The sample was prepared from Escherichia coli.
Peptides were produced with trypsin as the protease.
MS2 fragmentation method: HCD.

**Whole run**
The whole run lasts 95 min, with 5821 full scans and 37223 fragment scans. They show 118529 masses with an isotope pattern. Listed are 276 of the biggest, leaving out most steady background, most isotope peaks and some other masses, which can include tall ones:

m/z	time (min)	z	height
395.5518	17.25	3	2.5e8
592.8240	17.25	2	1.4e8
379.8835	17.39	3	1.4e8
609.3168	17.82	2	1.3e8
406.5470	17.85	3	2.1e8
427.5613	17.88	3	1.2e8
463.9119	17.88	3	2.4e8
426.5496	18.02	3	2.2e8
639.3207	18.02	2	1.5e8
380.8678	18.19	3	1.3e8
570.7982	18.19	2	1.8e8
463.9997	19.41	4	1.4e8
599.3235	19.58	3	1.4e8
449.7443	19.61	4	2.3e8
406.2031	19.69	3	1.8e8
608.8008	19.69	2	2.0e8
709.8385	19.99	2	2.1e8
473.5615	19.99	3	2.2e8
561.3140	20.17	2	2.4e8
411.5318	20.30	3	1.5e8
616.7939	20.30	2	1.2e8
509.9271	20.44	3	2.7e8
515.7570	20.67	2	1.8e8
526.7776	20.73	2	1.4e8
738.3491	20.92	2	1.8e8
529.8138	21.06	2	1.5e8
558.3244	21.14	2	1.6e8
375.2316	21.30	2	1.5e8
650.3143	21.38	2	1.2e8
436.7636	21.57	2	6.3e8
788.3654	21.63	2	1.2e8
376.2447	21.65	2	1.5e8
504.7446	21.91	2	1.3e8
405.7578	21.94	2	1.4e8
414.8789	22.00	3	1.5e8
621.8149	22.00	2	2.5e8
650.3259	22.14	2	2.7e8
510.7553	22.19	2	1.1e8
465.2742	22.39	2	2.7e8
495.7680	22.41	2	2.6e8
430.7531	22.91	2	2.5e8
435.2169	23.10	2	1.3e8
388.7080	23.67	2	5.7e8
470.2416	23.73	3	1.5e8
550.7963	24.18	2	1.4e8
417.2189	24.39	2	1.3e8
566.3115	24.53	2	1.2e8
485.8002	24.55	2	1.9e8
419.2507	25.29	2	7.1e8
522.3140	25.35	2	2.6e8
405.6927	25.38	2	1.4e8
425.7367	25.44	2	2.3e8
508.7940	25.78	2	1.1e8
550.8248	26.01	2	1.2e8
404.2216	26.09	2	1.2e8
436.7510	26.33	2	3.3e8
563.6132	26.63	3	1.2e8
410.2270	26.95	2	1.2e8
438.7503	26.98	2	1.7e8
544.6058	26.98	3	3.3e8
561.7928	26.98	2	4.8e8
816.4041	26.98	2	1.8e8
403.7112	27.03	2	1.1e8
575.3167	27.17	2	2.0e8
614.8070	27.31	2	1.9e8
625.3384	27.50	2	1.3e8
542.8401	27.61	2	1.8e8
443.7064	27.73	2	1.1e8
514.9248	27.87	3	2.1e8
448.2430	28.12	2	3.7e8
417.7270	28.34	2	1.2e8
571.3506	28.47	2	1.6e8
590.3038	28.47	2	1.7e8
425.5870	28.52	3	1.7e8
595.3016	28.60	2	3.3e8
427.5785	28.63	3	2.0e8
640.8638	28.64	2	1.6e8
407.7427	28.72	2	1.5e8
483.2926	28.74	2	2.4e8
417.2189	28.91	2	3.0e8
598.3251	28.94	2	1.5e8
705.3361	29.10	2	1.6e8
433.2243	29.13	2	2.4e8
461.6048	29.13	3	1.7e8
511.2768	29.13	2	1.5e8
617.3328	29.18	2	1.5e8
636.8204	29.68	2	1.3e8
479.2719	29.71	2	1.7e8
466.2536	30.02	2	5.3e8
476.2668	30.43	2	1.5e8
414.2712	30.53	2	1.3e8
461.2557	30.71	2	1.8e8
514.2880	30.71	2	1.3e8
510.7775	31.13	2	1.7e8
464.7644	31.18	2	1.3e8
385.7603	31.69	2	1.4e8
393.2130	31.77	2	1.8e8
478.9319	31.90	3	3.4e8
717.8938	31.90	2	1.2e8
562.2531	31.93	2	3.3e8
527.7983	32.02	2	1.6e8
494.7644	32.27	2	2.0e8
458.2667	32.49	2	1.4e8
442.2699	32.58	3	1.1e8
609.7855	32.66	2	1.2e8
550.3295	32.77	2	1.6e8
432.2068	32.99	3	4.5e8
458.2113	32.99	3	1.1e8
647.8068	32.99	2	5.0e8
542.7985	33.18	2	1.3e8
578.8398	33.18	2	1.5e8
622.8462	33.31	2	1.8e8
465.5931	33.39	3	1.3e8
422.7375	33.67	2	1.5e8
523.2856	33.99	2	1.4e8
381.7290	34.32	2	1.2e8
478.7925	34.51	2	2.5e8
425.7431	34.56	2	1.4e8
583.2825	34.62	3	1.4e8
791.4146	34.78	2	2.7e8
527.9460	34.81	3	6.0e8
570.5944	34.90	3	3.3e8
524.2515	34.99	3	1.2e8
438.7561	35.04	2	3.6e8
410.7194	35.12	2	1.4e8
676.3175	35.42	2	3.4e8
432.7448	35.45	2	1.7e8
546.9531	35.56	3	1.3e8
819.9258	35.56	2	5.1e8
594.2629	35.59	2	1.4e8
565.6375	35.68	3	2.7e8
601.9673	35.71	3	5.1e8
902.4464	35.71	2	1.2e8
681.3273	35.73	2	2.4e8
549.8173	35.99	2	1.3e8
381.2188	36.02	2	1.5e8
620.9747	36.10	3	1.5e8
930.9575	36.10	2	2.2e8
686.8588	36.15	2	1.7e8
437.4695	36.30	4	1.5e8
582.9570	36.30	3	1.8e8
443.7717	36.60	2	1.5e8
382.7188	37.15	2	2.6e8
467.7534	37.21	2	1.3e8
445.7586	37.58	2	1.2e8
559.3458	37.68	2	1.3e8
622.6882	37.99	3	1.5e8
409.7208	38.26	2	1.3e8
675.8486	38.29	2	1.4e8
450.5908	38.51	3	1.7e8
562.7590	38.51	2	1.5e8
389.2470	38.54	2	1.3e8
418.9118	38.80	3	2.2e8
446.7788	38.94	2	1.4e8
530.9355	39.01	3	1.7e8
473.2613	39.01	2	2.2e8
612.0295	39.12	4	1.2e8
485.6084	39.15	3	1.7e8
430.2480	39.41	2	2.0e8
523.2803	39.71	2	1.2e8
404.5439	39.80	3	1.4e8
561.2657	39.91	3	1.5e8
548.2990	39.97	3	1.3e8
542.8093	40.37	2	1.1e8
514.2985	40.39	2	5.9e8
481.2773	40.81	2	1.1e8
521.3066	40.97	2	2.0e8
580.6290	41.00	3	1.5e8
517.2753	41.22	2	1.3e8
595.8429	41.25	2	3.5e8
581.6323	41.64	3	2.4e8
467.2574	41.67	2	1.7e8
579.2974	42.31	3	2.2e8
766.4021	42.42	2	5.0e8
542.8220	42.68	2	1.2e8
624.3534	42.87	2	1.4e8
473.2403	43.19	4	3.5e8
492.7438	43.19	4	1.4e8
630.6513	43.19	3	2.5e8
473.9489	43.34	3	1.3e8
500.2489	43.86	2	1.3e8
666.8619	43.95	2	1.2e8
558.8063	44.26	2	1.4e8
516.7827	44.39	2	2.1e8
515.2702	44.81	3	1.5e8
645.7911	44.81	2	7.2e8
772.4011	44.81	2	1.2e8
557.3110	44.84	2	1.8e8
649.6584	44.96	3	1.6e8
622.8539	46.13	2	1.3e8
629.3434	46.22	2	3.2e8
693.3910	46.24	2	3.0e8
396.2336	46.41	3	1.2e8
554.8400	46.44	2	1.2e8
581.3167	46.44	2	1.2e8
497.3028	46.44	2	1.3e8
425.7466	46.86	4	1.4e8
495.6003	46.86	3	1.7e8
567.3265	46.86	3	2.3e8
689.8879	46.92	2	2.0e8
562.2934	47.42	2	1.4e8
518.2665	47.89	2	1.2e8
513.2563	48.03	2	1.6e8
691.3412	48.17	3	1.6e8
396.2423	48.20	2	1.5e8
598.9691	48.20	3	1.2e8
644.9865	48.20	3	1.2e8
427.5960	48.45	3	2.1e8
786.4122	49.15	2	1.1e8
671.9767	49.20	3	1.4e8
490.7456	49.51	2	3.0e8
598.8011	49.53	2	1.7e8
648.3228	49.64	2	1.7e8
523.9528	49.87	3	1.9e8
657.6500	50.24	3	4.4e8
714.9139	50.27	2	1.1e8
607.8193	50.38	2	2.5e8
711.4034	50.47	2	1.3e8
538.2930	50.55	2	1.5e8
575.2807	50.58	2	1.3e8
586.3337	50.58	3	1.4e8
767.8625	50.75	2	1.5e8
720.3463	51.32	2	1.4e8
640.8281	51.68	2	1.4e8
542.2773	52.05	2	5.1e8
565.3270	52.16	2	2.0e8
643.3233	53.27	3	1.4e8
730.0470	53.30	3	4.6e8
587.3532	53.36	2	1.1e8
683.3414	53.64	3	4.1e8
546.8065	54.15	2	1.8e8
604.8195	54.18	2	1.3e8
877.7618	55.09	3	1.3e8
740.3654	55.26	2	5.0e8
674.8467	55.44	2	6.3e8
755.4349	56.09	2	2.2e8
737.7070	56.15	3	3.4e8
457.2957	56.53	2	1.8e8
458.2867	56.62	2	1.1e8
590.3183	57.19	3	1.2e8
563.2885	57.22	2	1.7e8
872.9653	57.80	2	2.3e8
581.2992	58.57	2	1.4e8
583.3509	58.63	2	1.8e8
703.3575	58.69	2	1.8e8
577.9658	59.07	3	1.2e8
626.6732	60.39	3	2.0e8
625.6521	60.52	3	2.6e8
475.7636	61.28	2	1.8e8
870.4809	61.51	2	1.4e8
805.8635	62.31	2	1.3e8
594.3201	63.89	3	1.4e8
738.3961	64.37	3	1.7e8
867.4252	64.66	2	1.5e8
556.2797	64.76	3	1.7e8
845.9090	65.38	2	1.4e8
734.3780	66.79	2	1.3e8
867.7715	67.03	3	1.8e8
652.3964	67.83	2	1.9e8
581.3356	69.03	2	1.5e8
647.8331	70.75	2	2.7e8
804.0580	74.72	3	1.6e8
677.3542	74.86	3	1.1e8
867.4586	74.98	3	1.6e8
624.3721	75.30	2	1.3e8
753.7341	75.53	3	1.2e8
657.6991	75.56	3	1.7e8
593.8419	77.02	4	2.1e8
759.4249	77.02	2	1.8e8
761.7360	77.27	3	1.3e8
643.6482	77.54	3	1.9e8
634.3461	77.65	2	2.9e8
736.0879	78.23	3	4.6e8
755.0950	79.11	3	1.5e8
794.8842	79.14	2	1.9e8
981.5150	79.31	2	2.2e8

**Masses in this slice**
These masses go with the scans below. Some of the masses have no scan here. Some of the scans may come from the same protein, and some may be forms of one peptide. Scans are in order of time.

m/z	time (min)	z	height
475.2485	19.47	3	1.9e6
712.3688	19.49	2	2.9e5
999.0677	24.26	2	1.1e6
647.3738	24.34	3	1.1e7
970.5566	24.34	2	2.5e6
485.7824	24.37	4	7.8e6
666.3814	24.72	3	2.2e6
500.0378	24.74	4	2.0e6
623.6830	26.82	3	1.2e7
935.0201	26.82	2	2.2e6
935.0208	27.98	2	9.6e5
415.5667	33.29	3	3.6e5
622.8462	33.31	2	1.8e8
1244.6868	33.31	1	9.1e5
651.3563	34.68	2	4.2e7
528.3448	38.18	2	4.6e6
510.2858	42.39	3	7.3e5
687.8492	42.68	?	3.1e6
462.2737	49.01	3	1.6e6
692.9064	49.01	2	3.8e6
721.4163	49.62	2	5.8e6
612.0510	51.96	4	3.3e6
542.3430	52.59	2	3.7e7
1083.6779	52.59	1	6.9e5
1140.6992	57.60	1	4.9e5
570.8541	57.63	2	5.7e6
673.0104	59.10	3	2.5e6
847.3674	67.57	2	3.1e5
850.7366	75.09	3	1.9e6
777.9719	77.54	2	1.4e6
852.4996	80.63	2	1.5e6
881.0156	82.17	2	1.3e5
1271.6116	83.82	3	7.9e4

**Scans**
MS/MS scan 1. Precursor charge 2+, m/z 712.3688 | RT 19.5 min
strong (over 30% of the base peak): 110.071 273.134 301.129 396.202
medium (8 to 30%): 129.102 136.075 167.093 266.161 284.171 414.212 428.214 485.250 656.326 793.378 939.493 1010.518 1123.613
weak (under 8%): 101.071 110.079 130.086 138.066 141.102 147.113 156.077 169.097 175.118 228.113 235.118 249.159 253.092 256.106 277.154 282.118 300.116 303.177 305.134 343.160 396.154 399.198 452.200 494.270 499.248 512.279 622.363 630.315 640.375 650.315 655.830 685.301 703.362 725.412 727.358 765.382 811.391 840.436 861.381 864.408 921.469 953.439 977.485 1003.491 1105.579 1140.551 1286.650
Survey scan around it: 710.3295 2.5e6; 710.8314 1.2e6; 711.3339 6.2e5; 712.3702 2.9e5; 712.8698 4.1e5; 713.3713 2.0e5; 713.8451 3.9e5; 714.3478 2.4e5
Fragment ions: 110.071 [imm H], 129.102 [y1-H2O], 130.086 [y1-NH3], 136.075 [imm Y], 141.102 [int. AP-CO], 147.113 [y1], 169.097 [int. AP], 249.159 [int. YL-CO], 253.092 [int. DH], 266.161 [y2-H2O], 273.134 [a2], 277.154 [int. YL], 284.171 [y2], 300.116 [int. PSD], 301.129 [b2], 396.202 [b3-H2O], 399.198 [y3], 414.212 [b3], 428.214 [int. PSDK], 485.250 [b4], 494.270 [y4-H2O], 512.279 [y4], 622.363 [y5-H2O], 630.315 [b11-H2O(2+)], 640.375 [y5], 656.326 [int. PSDKLD], 703.362 [prec-H2O(2+)], 921.469 [y8-H2O], 939.493 [y8], 1010.518 [y9], 1105.579 [y10-H2O], 1123.613 [y10], 1140.551 [b10], 1286.650 [y11]
Call: HYLAPSDKLDHK, probability 99%
Protein: Acyl-coenzyme A dehydrogenase (fadE, Q8X7R2)

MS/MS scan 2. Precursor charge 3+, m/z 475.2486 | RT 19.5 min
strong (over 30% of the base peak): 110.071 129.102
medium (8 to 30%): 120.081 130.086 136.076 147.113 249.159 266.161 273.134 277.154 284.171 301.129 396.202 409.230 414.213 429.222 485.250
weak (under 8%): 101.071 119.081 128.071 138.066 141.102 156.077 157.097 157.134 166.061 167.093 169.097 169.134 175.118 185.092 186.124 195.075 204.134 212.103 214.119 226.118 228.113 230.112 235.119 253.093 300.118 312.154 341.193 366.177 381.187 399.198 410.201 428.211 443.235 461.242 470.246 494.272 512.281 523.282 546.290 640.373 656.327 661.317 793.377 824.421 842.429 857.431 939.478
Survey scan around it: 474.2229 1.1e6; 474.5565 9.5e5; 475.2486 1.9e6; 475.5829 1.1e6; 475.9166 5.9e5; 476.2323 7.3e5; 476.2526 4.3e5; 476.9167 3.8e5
Same neutral mass as scan 1, in a different charge state and at about the same time. Shared peaks include that scan's b3, b4, y1, y2, y3, y4, y5 and y8.
Fragment ions: 110.071 [imm H], 129.102 [y1-H2O], 130.086 [y1-NH3], 136.076 [imm Y], 141.102 [int. AP-CO], 147.113 [y1], 157.097 [int. PS-CO], 169.097 [int. AP], 185.092 [int. PS], 249.159 [int. YL-CO], 253.093 [int. DH], 266.161 [y2-H2O], 273.134 [a2], 277.154 [int. YL], 284.171 [y2], 300.118 [int. PSD], 301.129 [b2], 366.177 [int. LDH], 381.187 [y3-H2O], 396.202 [b3-H2O], 399.198 [y3], 414.213 [b3], 428.211 [int. PSDK], 461.242 [y8-H2O(2+)], 470.246 [y8(2+)], 485.250 [b4], 494.272 [y4-H2O], 512.281 [y4], 640.373 [y5], 656.327 [int. PSDKLD], 824.421 [y7-H2O], 842.429 [y7], 939.478 [y8]
Call: HYLAPSDKLDHK, probability 99%
Protein: Acyl-coenzyme A dehydrogenase (fadE, Q8X7R2)

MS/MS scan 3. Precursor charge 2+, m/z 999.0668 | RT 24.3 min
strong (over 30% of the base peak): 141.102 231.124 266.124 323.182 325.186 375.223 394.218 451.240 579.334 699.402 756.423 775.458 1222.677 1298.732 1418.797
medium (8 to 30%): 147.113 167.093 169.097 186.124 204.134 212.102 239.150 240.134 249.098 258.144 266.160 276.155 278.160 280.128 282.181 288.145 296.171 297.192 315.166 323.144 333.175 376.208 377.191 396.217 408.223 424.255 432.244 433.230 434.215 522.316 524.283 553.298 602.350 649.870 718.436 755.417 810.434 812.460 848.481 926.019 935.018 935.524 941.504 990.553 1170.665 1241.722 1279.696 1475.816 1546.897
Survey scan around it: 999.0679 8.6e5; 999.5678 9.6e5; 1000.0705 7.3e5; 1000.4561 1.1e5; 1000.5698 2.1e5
Fragment ions: 141.102 [int. PA-CO], 147.113 [y1], 169.097 [int. PA], 186.124 [b1], 212.102 [int. PGG], 258.144 [y2-H2O], 266.124 [int. HQ], 276.155 [y2], 282.181 [int. PAL], 323.182 [b2], 325.186 [int. PGGI], 375.223 [y3], 394.218 [int. HQK], 424.255 [int. PGGIV], 433.230 [b3-H2O], 434.215 [b3-NH3], 451.240 [b3], 524.283 [int. PALNQ], 553.298 [int. PGGIVE], 579.334 [b4], 602.350 [y6], 649.870 [b11(2+)], 699.402 [y7], 755.417 [b14(2+)], 775.458 [b6], 810.434 [y8-NH3], 926.019 [b17(2+)], 941.504 [y9], 990.553 [prec-NH3(2+)], 1170.665 [b10], 1222.677 [y12], 1298.732 [b11], 1418.797 [y14], 1546.897 [y15]
Call: (cam)-KHQKPVPALNQPGGIVEK, probability 60% or KH(cam)QKPVPALNQPGGIVEK, probability 10% or K(cam)HQKPVPALNQPGGIVEK, probability 5%
Protein: Large ribosomal subunit protein uL24 (rplX, P60625), if the peptide is right

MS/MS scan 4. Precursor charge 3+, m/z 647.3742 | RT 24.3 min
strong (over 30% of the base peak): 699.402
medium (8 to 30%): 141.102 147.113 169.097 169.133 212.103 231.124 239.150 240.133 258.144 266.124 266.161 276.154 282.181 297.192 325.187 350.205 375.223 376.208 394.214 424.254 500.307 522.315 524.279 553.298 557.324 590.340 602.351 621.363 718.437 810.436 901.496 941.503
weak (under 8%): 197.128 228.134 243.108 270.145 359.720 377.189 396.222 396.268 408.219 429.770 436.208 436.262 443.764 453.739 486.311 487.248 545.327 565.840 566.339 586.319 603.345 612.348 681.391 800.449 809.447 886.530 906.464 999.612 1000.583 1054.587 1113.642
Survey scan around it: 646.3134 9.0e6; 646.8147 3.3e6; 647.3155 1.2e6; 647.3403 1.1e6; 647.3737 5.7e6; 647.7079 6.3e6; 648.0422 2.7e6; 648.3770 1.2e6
Fragment ions: 141.102 [int. PA-CO], 147.113 [y1], 169.097 [int. PA], 169.133 [int. PV-CO], 197.128 [int. PV], 212.103 [int. PGG], 228.134 [int. LN], 243.108 [int. NQ], 258.144 [y2-H2O], 266.124 [int. HQ], 266.161 [b2], 276.154 [y2], 282.181 [int. PAL], 325.187 [int. PGGI], 350.205 [y7(2+)], 359.720 [b6(2+)], 375.223 [y3], 376.208 [b3-H2O], 377.189 [b3-NH3], 394.214 [b3], 396.222 [int. PALN], 424.254 [int. PGGIV], 443.764 [b8(2+)], 500.307 [b9(2+)], 522.315 [b4], 524.279 [int. PALNQ], 545.327 [y5], 553.298 [int. PGGIVE], 557.324 [b10(2+)], 602.351 [y6], 612.348 [b11-H2O(2+)], 621.363 [b11(2+)], 681.391 [y7-H2O], 699.402 [y7], 718.437 [b6], 809.447 [y8-H2O], 810.436 [y8-NH3], 886.530 [b8], 941.503 [y9], 999.612 [b9], 1054.587 [y10], 1113.642 [b10]
Call: KHQKPVPALNQPGGIVEK, probability 99%
Protein: Large ribosomal subunit protein uL24 (rplX, P60625)

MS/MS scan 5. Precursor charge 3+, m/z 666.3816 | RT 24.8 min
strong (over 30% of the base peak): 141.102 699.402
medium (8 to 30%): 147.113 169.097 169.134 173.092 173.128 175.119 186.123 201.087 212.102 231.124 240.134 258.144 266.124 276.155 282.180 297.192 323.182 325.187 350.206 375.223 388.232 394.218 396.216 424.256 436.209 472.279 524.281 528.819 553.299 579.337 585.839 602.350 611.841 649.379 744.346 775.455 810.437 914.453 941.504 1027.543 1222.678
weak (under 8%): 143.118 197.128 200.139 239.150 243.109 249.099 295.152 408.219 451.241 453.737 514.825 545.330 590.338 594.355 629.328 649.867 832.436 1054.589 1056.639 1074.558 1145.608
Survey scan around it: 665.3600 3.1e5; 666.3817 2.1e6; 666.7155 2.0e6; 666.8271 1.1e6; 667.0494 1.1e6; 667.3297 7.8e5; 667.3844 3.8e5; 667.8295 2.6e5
Relative to scan 4, this peptide measures about 57.02 Da heavier. The peaks in common include scan 4's y2, y3, y5, y6, y7, y7(2+), y9 and y10. Moved by the same mass, divided by the ion's charge: scan 4's b2 to 323.182, b3 to 451.241, b4 to 579.337, b6 to 775.455, b6(2+) to 388.232.
Fragment ions: 141.102 [int. PA-CO], 147.113 [y1], 169.097 [int. PA], 169.134 [int. PV-CO], 186.123 [b1], 197.128 [int. PV], 212.102 [int. PGG], 243.109 [int. NQ], 258.144 [y2-H2O], 266.124 [int. HQ], 276.155 [y2], 282.180 [int. PAL], 323.182 [b2], 325.187 [int. PGGI], 350.206 [y7(2+)], 375.223 [y3], 388.232 [b6(2+)], 394.218 [int. HQK], 424.256 [int. PGGIV], 451.241 [b3], 472.279 [b8(2+)], 524.281 [int. PALNQ], 528.819 [b9(2+)], 545.330 [y5], 553.299 [int. PGGIVE], 579.337 [b4], 585.839 [b10(2+)], 602.350 [y6], 611.841 [y12(2+)], 649.867 [b11(2+)], 699.402 [y7], 775.455 [b6], 810.437 [y8-NH3], 941.504 [y9], 1054.589 [y10], 1056.639 [b9], 1222.678 [y12]
Call: (cam)-KHQKPVPALNQPGGIVEK, probability 75% or K(cam)HQKPVPALNQPGGIVEK, probability 10%
Protein: Large ribosomal subunit protein uL24 (rplX, P60625)

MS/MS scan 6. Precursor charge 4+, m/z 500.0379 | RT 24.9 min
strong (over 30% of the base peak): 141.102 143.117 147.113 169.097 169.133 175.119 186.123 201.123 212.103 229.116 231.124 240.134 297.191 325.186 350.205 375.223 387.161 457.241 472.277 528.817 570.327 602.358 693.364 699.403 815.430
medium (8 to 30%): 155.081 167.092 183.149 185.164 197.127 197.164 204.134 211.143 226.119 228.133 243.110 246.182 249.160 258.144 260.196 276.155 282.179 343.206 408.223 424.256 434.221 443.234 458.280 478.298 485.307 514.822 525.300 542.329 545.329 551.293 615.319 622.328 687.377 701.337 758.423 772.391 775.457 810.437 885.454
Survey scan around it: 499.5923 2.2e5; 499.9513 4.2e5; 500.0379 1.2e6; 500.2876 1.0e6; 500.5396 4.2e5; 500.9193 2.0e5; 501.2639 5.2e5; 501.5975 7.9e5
Relative to scan 4, the neutral mass is about 57.02 Da heavier. Shared peaks include scan 4's y1, y2, y3, y5, y7 and y7(2+). Shifted by that mass, divided by the ion's charge: scan 4's b6 to 775.457, b8(2+) to 472.277, b9(2+) to 528.817.
Fragment ions: 147.113 [y1], 186.123 [b1], 212.103 [int. PGG], 228.133 [int. GGI], 258.144 [y2-H2O], 276.155 [y2], 282.179 [int. PAL], 325.186 [int. PGGI], 350.205 [y7(2+)], 375.223 [y3], 424.256 [int. PGGIV], 472.277 [b8(2+)], 528.817 [b9(2+)], 545.329 [y5], 699.403 [y7], 758.423 [b6-NH3], 775.457 [b6], 810.437 [y8-NH3]
Call: (cam)-KHQKPVPALNQPGGIVEK, probability 55% or K(cam)HQKPVPALNQPGGIVEK, probability 20% or KH(cam)QKPVPALNQPGGIVEK, probability 10%
Protein: Large ribosomal subunit protein uL24 (rplX, P60625)

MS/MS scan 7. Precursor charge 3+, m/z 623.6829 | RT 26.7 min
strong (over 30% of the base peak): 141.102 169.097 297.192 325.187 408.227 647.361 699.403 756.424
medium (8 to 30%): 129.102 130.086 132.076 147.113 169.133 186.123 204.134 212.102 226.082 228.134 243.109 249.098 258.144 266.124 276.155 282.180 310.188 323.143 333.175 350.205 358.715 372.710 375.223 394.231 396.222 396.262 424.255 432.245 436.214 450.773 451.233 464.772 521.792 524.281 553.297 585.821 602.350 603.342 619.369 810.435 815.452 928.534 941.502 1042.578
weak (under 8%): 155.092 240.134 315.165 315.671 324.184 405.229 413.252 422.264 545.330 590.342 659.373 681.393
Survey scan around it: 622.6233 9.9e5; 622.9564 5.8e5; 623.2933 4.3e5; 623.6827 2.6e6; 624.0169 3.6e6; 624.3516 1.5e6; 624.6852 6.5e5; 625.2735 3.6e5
Fragment ions: 129.102 [y1-H2O], 130.086 [y1-NH3], 141.102 [int. PA-CO], 147.113 [y1], 169.097 [int. PA], 212.102 [int. PGG], 228.134 [int. LN], 243.109 [int. NQ], 249.098 [b2-NH3], 258.144 [y2-H2O], 266.124 [b2], 276.155 [y2], 282.180 [int. PAL], 315.671 [b5-NH3(2+)], 324.184 [b5(2+)], 325.187 [int. PGGI], 350.205 [y7(2+)], 372.710 [b6(2+)], 375.223 [y3], 396.222 [int. PALN], 405.229 [y8-H2O(2+)], 408.227 [b7(2+)], 424.255 [int. PGGIV], 464.772 [b8(2+)], 521.792 [b9(2+)], 524.281 [int. PALNQ], 545.330 [y5], 553.297 [int. PGGIVE], 585.821 [b10(2+)], 602.350 [y6], 619.369 [a5], 647.361 [b5], 681.393 [y7-H2O], 699.403 [y7], 810.435 [y8-NH3], 815.452 [b7], 928.534 [b8], 941.502 [y9], 1042.578 [b9]
Call: HQK(cam)PVPALNQPGGIVEK, probability 45% or H(cam)QKPVPALNQPGGIVEK, probability 10% or (cam)-HQKPVPALNQPGGIVEK, probability 10%
Protein: Large ribosomal subunit protein uL24 (rplX, P60625), if the peptide is right

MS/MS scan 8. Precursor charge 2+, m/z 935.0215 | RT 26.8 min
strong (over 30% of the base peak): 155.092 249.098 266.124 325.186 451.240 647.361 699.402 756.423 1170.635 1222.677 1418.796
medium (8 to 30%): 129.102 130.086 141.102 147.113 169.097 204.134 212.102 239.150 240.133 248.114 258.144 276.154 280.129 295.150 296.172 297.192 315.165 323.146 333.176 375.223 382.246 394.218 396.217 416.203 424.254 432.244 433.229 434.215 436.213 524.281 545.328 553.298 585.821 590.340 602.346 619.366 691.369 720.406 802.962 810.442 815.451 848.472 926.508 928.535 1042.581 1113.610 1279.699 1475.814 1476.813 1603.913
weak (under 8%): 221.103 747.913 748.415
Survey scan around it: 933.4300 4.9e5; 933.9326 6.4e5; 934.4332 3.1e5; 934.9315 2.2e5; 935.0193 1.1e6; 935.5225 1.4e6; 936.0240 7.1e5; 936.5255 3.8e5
Relative to scan 4, the neutral mass is about 71.07 Da lighter. Shared peaks include that scan's y1, y2, y3, y5, y6 and y7. Shifted by that mass: that scan's b4 to 451.240 (b3 here), b6 to 647.361 (b5 here), b8 to 815.451 (b7 here), b9 to 928.535 (b8 here), b10 to 1042.581 (b9 here).
Fragment ions: 129.102 [y1-H2O], 130.086 [y1-NH3], 141.102 [int. PA-CO], 147.113 [y1], 169.097 [int. PA], 212.102 [int. PGG], 248.114 [b2-H2O], 249.098 [b2-NH3], 258.144 [y2-H2O], 266.124 [b2], 276.154 [y2], 325.186 [int. PGGI], 375.223 [y3], 382.246 [int. K(cam)PV], 424.254 [int. PGGIV], 433.229 [b3-H2O], 434.215 [b3-NH3], 451.240 [b3], 524.281 [int. PALNQ], 545.328 [y5], 553.298 [int. PGGIVE], 585.821 [b10(2+)], 602.346 [y6], 619.366 [a5], 647.361 [b5], 691.369 [b13(2+)], 699.402 [y7], 747.913 [b14(2+)], 748.415 [b14(2+) 13C], 815.451 [b7], 926.508 [prec-NH3(2+)], 928.535 [b8], 1042.581 [b9], 1170.635 [b10], 1222.677 [y12], 1418.796 [y14], 1476.813 [b14-H2O], 1603.913 [y15]
Call: HQK(cam)PVPALNQPGGIVEK, probability 75%
Protein: Large ribosomal subunit protein uL24 (rplX, P60625), if the peptide is right

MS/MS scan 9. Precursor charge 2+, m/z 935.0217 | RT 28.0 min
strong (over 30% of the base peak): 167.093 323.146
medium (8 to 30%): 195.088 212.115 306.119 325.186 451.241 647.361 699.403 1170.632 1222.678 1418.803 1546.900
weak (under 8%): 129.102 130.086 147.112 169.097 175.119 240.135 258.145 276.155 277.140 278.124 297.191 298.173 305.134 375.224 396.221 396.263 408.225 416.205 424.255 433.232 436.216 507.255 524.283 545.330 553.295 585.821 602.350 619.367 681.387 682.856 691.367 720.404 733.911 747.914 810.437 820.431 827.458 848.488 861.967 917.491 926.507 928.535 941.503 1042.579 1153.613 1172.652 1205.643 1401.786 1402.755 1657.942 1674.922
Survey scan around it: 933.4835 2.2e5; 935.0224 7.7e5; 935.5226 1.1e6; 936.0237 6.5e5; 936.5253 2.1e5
Compared with scan 4, this peptide measures about 71.07 Da lighter. The peaks in common include that scan's y1, y2, y3, y5, y6, y7 and y9. Moved by the same mass: that scan's b3 to 323.146 (b2 here), b4 to 451.241 (b3 here), b6 to 647.361 (b5 here), b9 to 928.535 (b8 here), b10 to 1042.579 (b9 here).
Fragment ions: 129.102 [y1-H2O], 130.086 [y1-NH3], 147.112 [y1], 167.093 [a1], 169.097 [int. PA], 258.145 [y2-H2O], 276.155 [y2], 305.134 [b2-H2O], 306.119 [b2-NH3], 323.146 [b2], 325.186 [int. PGGI], 375.224 [y3], 396.221 [int. PALN], 424.255 [int. PGGIV], 433.232 [b3-H2O], 451.241 [b3], 524.283 [int. PALNQ], 545.330 [y5], 553.295 [int. PGGIVE], 585.821 [b10(2+)], 602.350 [y6], 619.367 [a5], 647.361 [b5], 681.387 [y7-H2O], 682.856 [b13-NH3(2+)], 691.367 [b13(2+)], 699.403 [y7], 747.914 [b14(2+)], 810.437 [y8-NH3], 827.458 [y8], 861.967 [b16(2+)], 926.507 [prec-NH3(2+)], 928.535 [b8], 941.503 [y9], 1042.579 [b9], 1153.613 [b10-NH3], 1170.632 [b10], 1205.643 [y12-NH3], 1222.678 [y12], 1418.803 [y14], 1546.900 [y15]
Call: H(cam)QKPVPALNQPGGIVEK, probability 55% or (cam)-HQKPVPALNQPGGIVEK, probability 30%
Protein: Large ribosomal subunit protein uL24 (rplX, P60625)

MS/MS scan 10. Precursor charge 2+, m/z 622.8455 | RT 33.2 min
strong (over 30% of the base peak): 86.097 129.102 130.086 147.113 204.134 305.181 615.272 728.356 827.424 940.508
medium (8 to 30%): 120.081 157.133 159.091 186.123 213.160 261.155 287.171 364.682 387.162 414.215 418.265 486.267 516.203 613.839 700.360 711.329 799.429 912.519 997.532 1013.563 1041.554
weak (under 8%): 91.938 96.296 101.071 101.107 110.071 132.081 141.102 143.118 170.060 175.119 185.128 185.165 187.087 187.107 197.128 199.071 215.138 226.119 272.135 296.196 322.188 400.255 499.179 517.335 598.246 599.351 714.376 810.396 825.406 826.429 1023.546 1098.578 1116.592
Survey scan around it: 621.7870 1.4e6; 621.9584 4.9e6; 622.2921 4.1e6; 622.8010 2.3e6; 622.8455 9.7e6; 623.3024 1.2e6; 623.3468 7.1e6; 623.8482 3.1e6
Fragment ions: 86.097 [imm L/I], 101.107 [imm K], 129.102 [y1-H2O], 130.086 [y1-NH3], 147.113 [y1], 185.165 [int. VI-CO], 186.123 [y2-H2O], 187.107 [y2-NH3], 197.128 [int. LT-H2O], 204.134 [y2], 213.160 [int. VI], 215.138 [int. LT], 272.135 [b2], 287.171 [y3-H2O], 305.181 [y3], 364.682 [b6(2+)], 387.162 [b3], 400.255 [y4-H2O], 414.215 [b7(2+)], 418.265 [y4], 499.179 [b4-NH3], 516.203 [b4], 517.335 [y5], 598.246 [b5-NH3], 613.839 [prec-H2O(2+)], 615.272 [b5], 700.360 [a6], 711.329 [b6-NH3], 728.356 [b6], 799.429 [a7], 810.396 [b7-NH3], 827.424 [b7], 912.519 [a8], 940.508 [b8], 1013.563 [a9], 1023.546 [b9-H2O], 1041.554 [b9], 1098.578 [b10]
Call: RDDEVIVLTGK, probability 99%
Protein: Large ribosomal subunit protein uL24 (rplX, P60625)

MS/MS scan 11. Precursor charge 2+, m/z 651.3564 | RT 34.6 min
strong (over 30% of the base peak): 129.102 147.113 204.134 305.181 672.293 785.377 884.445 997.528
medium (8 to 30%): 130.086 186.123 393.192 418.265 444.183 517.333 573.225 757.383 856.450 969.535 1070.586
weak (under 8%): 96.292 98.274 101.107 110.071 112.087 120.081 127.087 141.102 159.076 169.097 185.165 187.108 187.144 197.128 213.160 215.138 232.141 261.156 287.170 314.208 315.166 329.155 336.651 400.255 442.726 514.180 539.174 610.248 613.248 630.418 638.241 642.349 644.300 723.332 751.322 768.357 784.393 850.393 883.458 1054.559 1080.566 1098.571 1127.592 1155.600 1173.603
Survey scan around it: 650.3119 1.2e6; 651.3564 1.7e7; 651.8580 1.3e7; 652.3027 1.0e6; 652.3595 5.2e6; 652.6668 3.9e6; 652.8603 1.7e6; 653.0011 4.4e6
Fragment ions: 101.107 [imm K], 112.087 [imm R-NH3], 129.102 [y1-H2O], 130.086 [y1-NH3], 147.113 [y1], 159.076 [int. TG], 185.165 [int. VI-CO], 186.123 [y2-H2O], 187.108 [y2-NH3], 187.144 [int. LT-CO], 197.128 [int. LT-H2O], 204.134 [y2], 213.160 [int. VI], 215.138 [int. LT], 287.170 [y3-H2O], 305.181 [y3], 314.208 [int. VLT], 329.155 [b2], 336.651 [b5(2+)], 393.192 [b6(2+)], 400.255 [y4-H2O], 418.265 [y4], 442.726 [b7(2+)], 444.183 [b3], 517.333 [y5], 573.225 [b4], 630.418 [y6], 642.349 [prec-H2O(2+)], 644.300 [a5], 672.293 [b5], 757.383 [a6], 768.357 [b6-NH3], 785.377 [b6], 856.450 [a7], 884.445 [b7], 969.535 [a8], 997.528 [b8], 1070.586 [a9], 1080.566 [b9-H2O], 1098.571 [b9], 1127.592 [y10-H2O], 1155.600 [b10]
Call: RD(cam)DEVIVLTGK, probability 40% or (cam)-RDDEVIVLTGK, probability 30%
Protein: Large ribosomal subunit protein uL24 (rplX, P60625), if the peptide is right

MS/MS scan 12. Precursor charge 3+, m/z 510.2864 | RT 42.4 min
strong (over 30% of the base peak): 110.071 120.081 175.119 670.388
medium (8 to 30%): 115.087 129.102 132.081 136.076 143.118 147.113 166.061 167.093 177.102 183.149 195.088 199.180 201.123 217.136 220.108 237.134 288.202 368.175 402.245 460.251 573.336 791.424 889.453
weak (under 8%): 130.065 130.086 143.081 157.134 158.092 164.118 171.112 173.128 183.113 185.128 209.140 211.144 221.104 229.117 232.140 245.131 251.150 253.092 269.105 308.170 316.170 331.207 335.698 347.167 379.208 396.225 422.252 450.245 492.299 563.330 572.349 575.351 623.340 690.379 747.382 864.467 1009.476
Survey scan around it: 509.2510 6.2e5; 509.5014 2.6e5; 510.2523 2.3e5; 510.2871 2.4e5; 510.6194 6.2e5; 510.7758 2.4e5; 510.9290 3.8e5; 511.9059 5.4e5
Fragment ions: 110.071 [imm H], 158.092 [y1-NH3], 175.119 [y1], 209.140 [a2], 237.134 [b2], 308.170 [int. LGH], 316.170 [int. MLA], 335.698 [y6(2+)], 347.167 [y3], 368.175 [b3], 379.208 [int. ALGH], 460.251 [y4], 573.336 [y5], 670.388 [y6], 864.467 [y8]
Call: VHMLALGHPILGDR, probability 99%
Protein: Dual-specificity RNA pseudouridine synthase RluA (rluA, Q8XA10)

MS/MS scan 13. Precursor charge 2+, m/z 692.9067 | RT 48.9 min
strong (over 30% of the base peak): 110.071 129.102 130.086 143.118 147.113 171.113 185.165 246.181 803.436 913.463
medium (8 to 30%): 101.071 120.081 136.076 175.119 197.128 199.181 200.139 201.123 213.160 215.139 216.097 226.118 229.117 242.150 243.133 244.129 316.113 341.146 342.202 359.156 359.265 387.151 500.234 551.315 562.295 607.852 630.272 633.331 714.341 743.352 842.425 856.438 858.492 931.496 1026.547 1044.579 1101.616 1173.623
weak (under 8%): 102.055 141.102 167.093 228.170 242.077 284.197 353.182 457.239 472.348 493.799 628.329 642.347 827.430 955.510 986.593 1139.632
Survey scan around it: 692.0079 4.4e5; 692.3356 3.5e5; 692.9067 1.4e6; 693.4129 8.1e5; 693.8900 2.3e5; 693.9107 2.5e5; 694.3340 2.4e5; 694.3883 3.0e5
Fragment ions: 102.055 [imm E], 129.102 [y1-H2O], 130.086 [y1-NH3], 143.118 [a2], 147.113 [y1], 171.113 [b2], 228.170 [y2-H2O], 246.181 [y2], 284.197 [b3], 316.113 [int. DEA], 342.202 [int. LID], 359.156 [int. DKD], 359.265 [y3], 387.151 [int. DEAA], 457.239 [b9(2+)], 472.348 [y4], 493.799 [y9(2+)], 551.315 [y10(2+)], 607.852 [y11(2+)], 642.347 [b6], 842.425 [b8], 858.492 [y8], 913.463 [b9], 986.593 [y9], 1026.547 [b10], 1101.616 [y10], 1139.632 [b11]
Call: GLIDKDEAAILVK, probability 99%
Protein: Acyl-coenzyme A dehydrogenase (fadE, Q8X7R2)

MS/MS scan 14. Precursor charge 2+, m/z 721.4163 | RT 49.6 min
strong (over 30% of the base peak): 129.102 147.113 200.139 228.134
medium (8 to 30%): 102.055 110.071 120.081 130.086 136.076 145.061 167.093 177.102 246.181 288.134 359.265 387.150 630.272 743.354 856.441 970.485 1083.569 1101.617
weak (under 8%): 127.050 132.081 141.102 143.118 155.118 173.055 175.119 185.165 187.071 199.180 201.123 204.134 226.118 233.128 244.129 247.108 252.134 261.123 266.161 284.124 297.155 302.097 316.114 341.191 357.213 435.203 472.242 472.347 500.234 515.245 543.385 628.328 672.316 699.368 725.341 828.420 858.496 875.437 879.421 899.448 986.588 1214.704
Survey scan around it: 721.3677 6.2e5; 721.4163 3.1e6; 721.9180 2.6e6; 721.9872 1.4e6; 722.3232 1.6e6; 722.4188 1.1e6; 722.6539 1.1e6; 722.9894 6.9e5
Compared with scan 13, the neutral mass is about 57.02 Da heavier. Recurring here: that scan's y1, y2, y3, y4, y8, y9 and y10. Shifted by that mass: scan 13's b2 to 228.134, b6 to 699.368, b8 to 899.448, b9 to 970.485, b10 to 1083.569.
Fragment ions: 102.055 [imm E], 129.102 [y1-H2O], 130.086 [y1-NH3], 147.113 [y1], 200.139 [a2], 228.134 [b2], 244.129 [int. DK], 246.181 [y2], 316.114 [int. DEA], 357.213 [int. IDK], 359.265 [y3], 387.150 [int. DEAA], 472.242 [int. IDKD], 472.347 [y4], 543.385 [y5], 699.368 [b6], 858.496 [y8], 899.448 [b8], 970.485 [b9], 986.588 [y9], 1083.569 [b10], 1101.617 [y10], 1214.704 [y11]
Call: (cam)-GLIDKDEAAILVK, probability 65%
Protein: Acyl-coenzyme A dehydrogenase (fadE, Q8X7R2), if the peptide is right

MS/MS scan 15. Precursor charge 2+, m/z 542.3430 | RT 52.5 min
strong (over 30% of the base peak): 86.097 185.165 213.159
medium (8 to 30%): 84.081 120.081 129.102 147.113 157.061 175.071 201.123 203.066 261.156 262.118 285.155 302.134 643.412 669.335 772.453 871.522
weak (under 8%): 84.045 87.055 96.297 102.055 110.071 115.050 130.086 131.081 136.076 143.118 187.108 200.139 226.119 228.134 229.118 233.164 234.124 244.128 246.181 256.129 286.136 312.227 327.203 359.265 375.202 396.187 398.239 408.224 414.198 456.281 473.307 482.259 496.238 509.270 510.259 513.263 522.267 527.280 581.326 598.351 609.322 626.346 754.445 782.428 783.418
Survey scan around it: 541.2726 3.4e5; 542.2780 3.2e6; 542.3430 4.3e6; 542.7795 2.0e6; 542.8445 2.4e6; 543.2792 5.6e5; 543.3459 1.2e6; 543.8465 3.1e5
Fragment ions: 84.045 [imm E-H2O], 84.081 [imm K-NH3], 86.097 [imm L/I], 87.055 [imm N], 102.055 [imm E], 129.102 [y1-H2O], 130.086 [y1-NH3], 147.113 [y1], 185.165 [a2], 200.139 [int. IN-CO], 201.123 [int. VE-CO], 213.159 [b2], 228.134 [int. IN], 229.118 [int. VE], 246.181 [y2], 285.155 [int. GIN], 312.227 [b3], 327.203 [int. NLV], 359.265 [y3], 398.239 [int. GINL], 414.198 [int. EGIN], 456.281 [y4-NH3], 473.307 [y4], 643.412 [y6], 754.445 [y7-H2O], 772.453 [y7], 871.522 [y8]
Call: VIVEGINLVK, probability 99%
Protein: Large ribosomal subunit protein uL24 (rplX, P60625)
Another precursor seems to contribute: SDVLFNFNK [z=2] - 203.066 [b2], 261.156 [y2], 302.134 [b3], 408.224 [y3], 522.267 [y4], 669.335 [y5]

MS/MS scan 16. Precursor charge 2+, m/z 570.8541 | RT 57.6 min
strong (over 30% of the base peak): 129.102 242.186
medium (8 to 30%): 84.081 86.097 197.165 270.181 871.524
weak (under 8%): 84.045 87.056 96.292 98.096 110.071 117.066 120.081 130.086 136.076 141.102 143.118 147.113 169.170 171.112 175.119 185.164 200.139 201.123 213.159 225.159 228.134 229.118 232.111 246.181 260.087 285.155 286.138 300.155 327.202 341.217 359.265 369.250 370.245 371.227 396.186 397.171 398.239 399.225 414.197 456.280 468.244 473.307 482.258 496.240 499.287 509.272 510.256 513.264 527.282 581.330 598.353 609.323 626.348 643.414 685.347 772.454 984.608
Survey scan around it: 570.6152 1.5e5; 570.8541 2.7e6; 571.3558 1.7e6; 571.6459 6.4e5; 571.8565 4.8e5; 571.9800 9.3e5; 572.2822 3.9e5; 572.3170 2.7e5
Against scan 15, the neutral mass is about 57.02 Da heavier. Shared peaks include scan 15's y1, y2, y3, y4, y6, y7 and y8. Shifted by that mass: scan 15's b2 to 270.181, b3 to 369.250.
Fragment ions: 84.045 [imm E-H2O], 84.081 [imm K-NH3], 86.097 [imm L/I], 87.056 [imm N], 129.102 [a1], 130.086 [y1-NH3], 143.118 [int. GI-CO], 147.113 [y1], 171.112 [int. GI], 185.164 [int. IV-CO], 200.139 [int. IN-CO], 201.123 [int. VE-CO], 213.159 [int. IV], 228.134 [int. IN], 229.118 [int. VE], 242.186 [a2], 246.181 [y2], 270.181 [b2], 285.155 [int. GIN], 286.138 [int. VEG], 300.155 [int. EGI], 327.202 [int. NLV], 341.217 [int. INL], 359.265 [y3], 369.250 [b3], 398.239 [int. GINL], 399.225 [int. IVEG], 414.197 [int. EGIN], 456.280 [y4-NH3], 473.307 [y4], 643.414 [y6], 772.454 [y7], 871.524 [y8], 984.608 [y9]
Call: (cam)-VIVEGINLVK, probability 90%
Protein: Large ribosomal subunit protein uL24 (rplX, P60625)

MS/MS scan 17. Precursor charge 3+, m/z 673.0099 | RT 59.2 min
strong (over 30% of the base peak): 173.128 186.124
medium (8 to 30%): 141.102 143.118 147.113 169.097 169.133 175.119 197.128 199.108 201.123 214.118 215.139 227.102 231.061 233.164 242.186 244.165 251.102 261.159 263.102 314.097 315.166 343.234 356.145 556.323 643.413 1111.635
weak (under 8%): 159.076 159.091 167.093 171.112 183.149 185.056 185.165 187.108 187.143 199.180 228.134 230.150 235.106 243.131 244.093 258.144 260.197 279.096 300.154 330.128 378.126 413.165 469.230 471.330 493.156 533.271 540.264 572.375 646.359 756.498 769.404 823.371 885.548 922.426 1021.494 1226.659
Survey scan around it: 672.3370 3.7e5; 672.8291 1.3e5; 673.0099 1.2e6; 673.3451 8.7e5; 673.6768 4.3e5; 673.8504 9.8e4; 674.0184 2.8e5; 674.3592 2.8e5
Fragment ions: 147.113 [y1], 173.128 [a2], 201.123 [b2], 315.166 [b3], 330.128 [int. VDD], 343.234 [y3], 356.145 [int. PEE], 378.126 [int. DDF], 469.230 [int. PEEL], 471.330 [y4], 493.156 [int. DDFD], 540.264 [int. PEELA], 556.323 [y10(2+)], 572.375 [y5], 643.413 [y6], 756.498 [y7], 885.548 [y8], 1111.635 [y10], 1226.659 [y11]
Call: SINVDDFDPEELATKPVK, probability 99%
Protein: Acyl-coenzyme A dehydrogenase (fadE, Q8X7R2)

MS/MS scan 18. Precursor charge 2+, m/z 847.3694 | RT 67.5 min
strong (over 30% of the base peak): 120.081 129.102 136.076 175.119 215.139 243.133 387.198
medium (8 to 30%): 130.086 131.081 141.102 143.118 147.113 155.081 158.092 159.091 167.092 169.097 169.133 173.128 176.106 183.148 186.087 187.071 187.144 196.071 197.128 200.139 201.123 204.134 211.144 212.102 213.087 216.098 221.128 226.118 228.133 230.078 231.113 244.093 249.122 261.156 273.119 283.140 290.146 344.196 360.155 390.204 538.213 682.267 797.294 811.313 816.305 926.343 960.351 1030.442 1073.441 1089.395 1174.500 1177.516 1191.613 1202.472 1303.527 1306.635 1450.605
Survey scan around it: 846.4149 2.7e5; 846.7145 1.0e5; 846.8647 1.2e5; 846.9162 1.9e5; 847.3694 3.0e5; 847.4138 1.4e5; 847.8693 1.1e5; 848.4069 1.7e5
Fragment ions: -
Call: no peptide assigned

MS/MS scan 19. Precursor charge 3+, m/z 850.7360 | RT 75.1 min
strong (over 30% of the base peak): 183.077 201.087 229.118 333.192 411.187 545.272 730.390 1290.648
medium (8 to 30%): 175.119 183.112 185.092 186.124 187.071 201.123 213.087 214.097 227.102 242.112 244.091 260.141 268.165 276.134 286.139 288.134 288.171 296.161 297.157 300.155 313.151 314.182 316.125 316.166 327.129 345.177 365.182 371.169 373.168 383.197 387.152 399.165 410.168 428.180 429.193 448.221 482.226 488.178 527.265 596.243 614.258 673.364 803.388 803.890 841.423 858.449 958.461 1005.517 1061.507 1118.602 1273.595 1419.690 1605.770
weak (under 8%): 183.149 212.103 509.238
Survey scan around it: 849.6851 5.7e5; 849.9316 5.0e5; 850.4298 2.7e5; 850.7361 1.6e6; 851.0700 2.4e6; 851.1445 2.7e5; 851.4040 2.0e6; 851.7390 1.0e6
Fragment ions: 183.077 [b2-H2O], 185.092 [int. PD-CO], 186.124 [int. GK], 187.071 [int. DA], 201.087 [b2], 201.123 [int. ID-CO], 213.087 [int. PD], 229.118 [int. ID], 244.091 [int. DAG], 260.141 [int. TW-CO], 276.134 [int. FQ], 286.139 [int. GDL], 288.134 [int. TW], 296.161 [b3-H2O], 300.155 [int. AID], 314.182 [int. QGK], 316.166 [y2-NH3], 333.192 [y2], 373.168 [int. WW], 399.165 [int. PDW], 411.187 [b4-H2O], 429.193 [b4], 448.221 [y3], 482.226 [b5-H2O], 488.178 [int. WEGD], 527.265 [y4-H2O], 545.272 [y4], 673.364 [y5], 730.390 [y6], 803.388 [y13(2+)], 803.890 [y13(2+) 13C], 841.423 [y7-NH3], 858.449 [y7], 1005.517 [y8], 1061.507 [y18(2+)], 1118.602 [y9], 1290.648 [y11], 1419.690 [y12], 1605.770 [y13]
Call: EAIDAGTTWWEGDLFQGKPDWK, probability 99%
Protein: Acyl-coenzyme A dehydrogenase (fadE, Q8X7R2)

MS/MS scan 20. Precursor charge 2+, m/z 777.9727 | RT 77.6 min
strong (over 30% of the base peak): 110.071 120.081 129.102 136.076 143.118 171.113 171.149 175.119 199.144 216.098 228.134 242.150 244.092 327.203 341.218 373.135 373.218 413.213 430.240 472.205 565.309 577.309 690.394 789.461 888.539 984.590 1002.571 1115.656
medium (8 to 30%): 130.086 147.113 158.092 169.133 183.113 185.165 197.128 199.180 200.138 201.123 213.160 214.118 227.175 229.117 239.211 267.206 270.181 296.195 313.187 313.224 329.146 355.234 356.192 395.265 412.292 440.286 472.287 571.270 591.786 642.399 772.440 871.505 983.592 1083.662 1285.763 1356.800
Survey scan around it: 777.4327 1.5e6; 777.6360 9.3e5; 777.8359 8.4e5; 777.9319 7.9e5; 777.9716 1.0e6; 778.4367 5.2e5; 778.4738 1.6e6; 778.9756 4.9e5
Fragment ions: 120.081 [imm F], 143.118 [int. VA-CO], 158.092 [y1-NH3], 171.113 [int. VA], 171.149 [a2], 175.119 [y1], 185.165 [int. VI-CO], 199.144 [b2], 199.180 [int. LL-CO], 200.138 [int. LN-CO], 213.160 [int. VI], 214.118 [int. NV], 227.175 [int. LL], 228.134 [int. LN], 242.150 [int. AGL], 270.181 [b3], 313.187 [int. NVV], 327.203 [b4], 341.218 [int. LLN], 355.234 [int. AGLL], 412.292 [a5], 413.213 [y4-NH3], 430.240 [y4], 440.286 [b5], 577.309 [y5], 690.394 [y6], 772.440 [y7-NH3], 789.461 [y7], 871.505 [y8-NH3], 1002.571 [y9], 1115.656 [y10], 1285.763 [y12], 1356.800 [y13]
Call: VVAGLLNVVIFPTGR, probability 99%
Protein: Acyl-coenzyme A dehydrogenase (fadE, Q8X7R2)

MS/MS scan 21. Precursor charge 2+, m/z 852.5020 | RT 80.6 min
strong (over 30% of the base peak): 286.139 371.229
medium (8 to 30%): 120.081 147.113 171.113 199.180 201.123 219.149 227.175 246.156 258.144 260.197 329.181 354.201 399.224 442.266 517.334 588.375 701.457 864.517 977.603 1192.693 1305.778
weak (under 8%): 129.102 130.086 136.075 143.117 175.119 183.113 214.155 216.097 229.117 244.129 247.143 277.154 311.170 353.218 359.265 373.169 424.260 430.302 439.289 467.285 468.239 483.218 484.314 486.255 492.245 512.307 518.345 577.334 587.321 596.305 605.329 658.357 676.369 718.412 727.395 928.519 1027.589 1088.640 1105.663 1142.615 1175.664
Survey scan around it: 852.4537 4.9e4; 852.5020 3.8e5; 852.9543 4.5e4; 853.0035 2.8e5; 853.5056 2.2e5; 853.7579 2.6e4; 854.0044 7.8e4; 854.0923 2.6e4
Fragment ions: 129.102 [y1-H2O], 130.086 [y1-NH3], 136.075 [imm Y], 143.117 [a2], 147.113 [y1], 171.113 [b2], 183.113 [int. LS-H2O], 199.180 [int. IL-CO], 201.123 [int. LS], 216.097 [int. SQ], 227.175 [int. IL], 229.117 [int. DI], 258.144 [a3], 260.197 [y2], 277.154 [int. LY], 286.139 [b3], 311.170 [int. LSQ-H2O], 329.181 [int. LSQ], 359.265 [y3], 371.229 [a4], 399.224 [b4], 430.302 [y4], 442.266 [int. ILSQ], 484.314 [a5], 492.245 [int. SQLY], 512.307 [b5], 517.334 [y5], 588.375 [y6], 701.457 [y7], 727.395 [b7], 864.517 [y8], 977.603 [y9], 1088.640 [y10-NH3], 1105.663 [y10], 1175.664 [y11-NH3], 1192.693 [y11], 1305.778 [y12]
Call: LGDILSQLYLASAVLK, probability 99%
Protein: Acyl-coenzyme A dehydrogenase (fadE, Q8X7R2)

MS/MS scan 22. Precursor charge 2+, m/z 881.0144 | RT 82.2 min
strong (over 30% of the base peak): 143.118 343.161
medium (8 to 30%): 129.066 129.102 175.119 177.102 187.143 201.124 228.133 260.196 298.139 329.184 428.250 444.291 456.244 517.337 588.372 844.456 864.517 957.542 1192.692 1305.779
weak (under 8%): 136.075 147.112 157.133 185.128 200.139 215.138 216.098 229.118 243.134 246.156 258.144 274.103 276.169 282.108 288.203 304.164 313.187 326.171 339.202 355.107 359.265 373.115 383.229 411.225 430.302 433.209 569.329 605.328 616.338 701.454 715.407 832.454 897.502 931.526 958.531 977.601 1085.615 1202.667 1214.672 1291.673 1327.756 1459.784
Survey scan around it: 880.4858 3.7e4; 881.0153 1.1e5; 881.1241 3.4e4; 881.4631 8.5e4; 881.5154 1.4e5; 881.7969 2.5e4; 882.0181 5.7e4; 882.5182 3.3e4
Compared with scan 21, this peptide measures about 57.02 Da heavier. The peaks in common include that scan's y4, y5, y6, y7, y8, y9, y11 and y12. Shifted by that mass: that scan's b2 to 228.133, b3 to 343.161, b4 to 456.244, b5 to 569.329.
Fragment ions: 129.102 [y1-H2O], 136.075 [imm Y], 143.118 [a1], 147.112 [y1], 157.133 [int. LA-CO], 185.128 [int. LA], 200.139 [a2], 201.124 [int. LS], 216.098 [int. SQ], 228.133 [b2], 229.118 [int. DI], 258.144 [int. SAV], 260.196 [y2], 329.184 [int. LSQ], 343.161 [b3], 359.265 [y3], 428.250 [a4], 430.302 [y4], 456.244 [b4], 517.337 [y5], 569.329 [b5], 588.372 [y6], 701.454 [y7], 864.517 [y8], 897.502 [b8], 977.601 [y9], 1192.692 [y11], 1305.779 [y12]
Call: (cam)-LGDILSQLYLASAVLK, probability 75%
Protein: Acyl-coenzyme A dehydrogenase (fadE, Q8X7R2), if the peptide is right

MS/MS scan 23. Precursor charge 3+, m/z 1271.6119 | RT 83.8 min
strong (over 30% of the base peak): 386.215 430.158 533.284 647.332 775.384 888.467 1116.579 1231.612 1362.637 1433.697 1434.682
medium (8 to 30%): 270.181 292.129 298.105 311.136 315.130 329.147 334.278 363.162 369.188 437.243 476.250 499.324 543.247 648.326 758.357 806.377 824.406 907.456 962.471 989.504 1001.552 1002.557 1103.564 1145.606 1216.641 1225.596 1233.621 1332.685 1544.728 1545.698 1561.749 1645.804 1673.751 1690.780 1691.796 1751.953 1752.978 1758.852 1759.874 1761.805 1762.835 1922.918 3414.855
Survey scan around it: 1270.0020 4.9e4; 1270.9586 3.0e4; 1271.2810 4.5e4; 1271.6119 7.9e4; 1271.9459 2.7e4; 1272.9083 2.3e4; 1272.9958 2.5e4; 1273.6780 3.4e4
Fragment ions: 292.129 [int. YQ], 298.105 [b3-NH3], 311.136 [int. QAE-H2O], 315.130 [b3], 329.147 [int. QAE], 369.188 [y3-NH3], 386.215 [y3], 430.158 [b4], 476.250 [int. ALYQ], 533.284 [y4], 543.247 [b5], 647.332 [y5], 758.357 [y6-NH3], 775.384 [y6], 888.467 [y7], 989.504 [b9], 1001.552 [y8], 1002.557 [y8 13C], 1116.579 [y9], 1231.612 [y10], 1362.637 [y11], 1433.697 [y12], 1544.728 [y13-NH3], 1561.749 [y13], 1645.804 [b15], 1673.751 [y14-NH3], 1690.780 [y14], 1691.796 [y14 13C], 1758.852 [b16], 1761.805 [y15]
Call: NEADLPLVHWGVQDALYQAEQAMDDLLQNFPNR with an M+2 precursor, probability 95%
Protein: Acyl-coenzyme A dehydrogenase (fadE, Q8X7R2)

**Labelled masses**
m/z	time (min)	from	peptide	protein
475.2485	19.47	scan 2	HYLAPSDKLDHK	fadE
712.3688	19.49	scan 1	HYLAPSDKLDHK	fadE
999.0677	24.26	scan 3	(cam)-KHQKPVPALNQPGGIVEK (uncertain)	rplX, if the peptide is right
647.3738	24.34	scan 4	KHQKPVPALNQPGGIVEK	rplX
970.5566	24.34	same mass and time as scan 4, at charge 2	KHQKPVPALNQPGGIVEK	rplX
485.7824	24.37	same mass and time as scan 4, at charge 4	KHQKPVPALNQPGGIVEK	rplX
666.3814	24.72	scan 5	(cam)-KHQKPVPALNQPGGIVEK (site uncertain)	rplX
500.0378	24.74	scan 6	(cam)-KHQKPVPALNQPGGIVEK (site uncertain)	rplX
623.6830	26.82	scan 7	HQK(cam)PVPALNQPGGIVEK (only a guess)	rplX, if the peptide is right
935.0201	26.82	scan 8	HQK(cam)PVPALNQPGGIVEK (uncertain)	rplX, if the peptide is right
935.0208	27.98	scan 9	H(cam)QKPVPALNQPGGIVEK (site uncertain)	rplX
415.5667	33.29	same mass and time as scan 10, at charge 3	RDDEVIVLTGK	rplX
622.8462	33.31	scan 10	RDDEVIVLTGK	rplX
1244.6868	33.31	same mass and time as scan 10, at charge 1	RDDEVIVLTGK	rplX
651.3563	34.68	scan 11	RD(cam)DEVIVLTGK (only a guess)	rplX, if the peptide is right
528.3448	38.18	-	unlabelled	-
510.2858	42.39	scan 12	VHMLALGHPILGDR	rluA
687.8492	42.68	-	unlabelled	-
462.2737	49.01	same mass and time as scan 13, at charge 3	GLIDKDEAAILVK	fadE
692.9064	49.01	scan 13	GLIDKDEAAILVK	fadE
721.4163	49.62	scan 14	(cam)-GLIDKDEAAILVK (uncertain)	fadE, if the peptide is right
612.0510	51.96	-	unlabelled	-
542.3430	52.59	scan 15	VIVEGINLVK	rplX
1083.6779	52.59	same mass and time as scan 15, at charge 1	VIVEGINLVK	rplX
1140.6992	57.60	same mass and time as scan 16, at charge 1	(cam)-VIVEGINLVK	rplX
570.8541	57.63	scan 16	(cam)-VIVEGINLVK	rplX
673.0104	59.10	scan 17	SINVDDFDPEELATKPVK	fadE
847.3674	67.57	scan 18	unlabelled	-
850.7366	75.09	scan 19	EAIDAGTTWWEGDLFQGKPDWK	fadE
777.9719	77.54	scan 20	VVAGLLNVVIFPTGR	fadE
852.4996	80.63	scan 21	LGDILSQLYLASAVLK	fadE
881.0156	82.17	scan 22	(cam)-LGDILSQLYLASAVLK (uncertain)	fadE, if the peptide is right
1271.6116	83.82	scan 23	NEADLPLVHWGVQDALYQAEQAMDDLLQNFPNR with an M+2 precursor	fadE

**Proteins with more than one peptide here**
- Scans 1, 2, 13, 17, 19, 20, 21 and 23: 7 peptides of Acyl-coenzyme A dehydrogenase (fadE, Q8X7R2). These scans cover residues 89-110, 611-626, 634-693, 766-778 and 786-803 of its 814 residues. Scans 14 and 22 may belong here too.
- Scans 4, 5, 6, 9, 10, 15 and 16: 4 peptides of Large ribosomal subunit protein uL24 (rplX, P60625). These scans cover residues 7-17 and 34-61 of its 104 residues. Scans 3, 7, 8 and 11 may belong here too.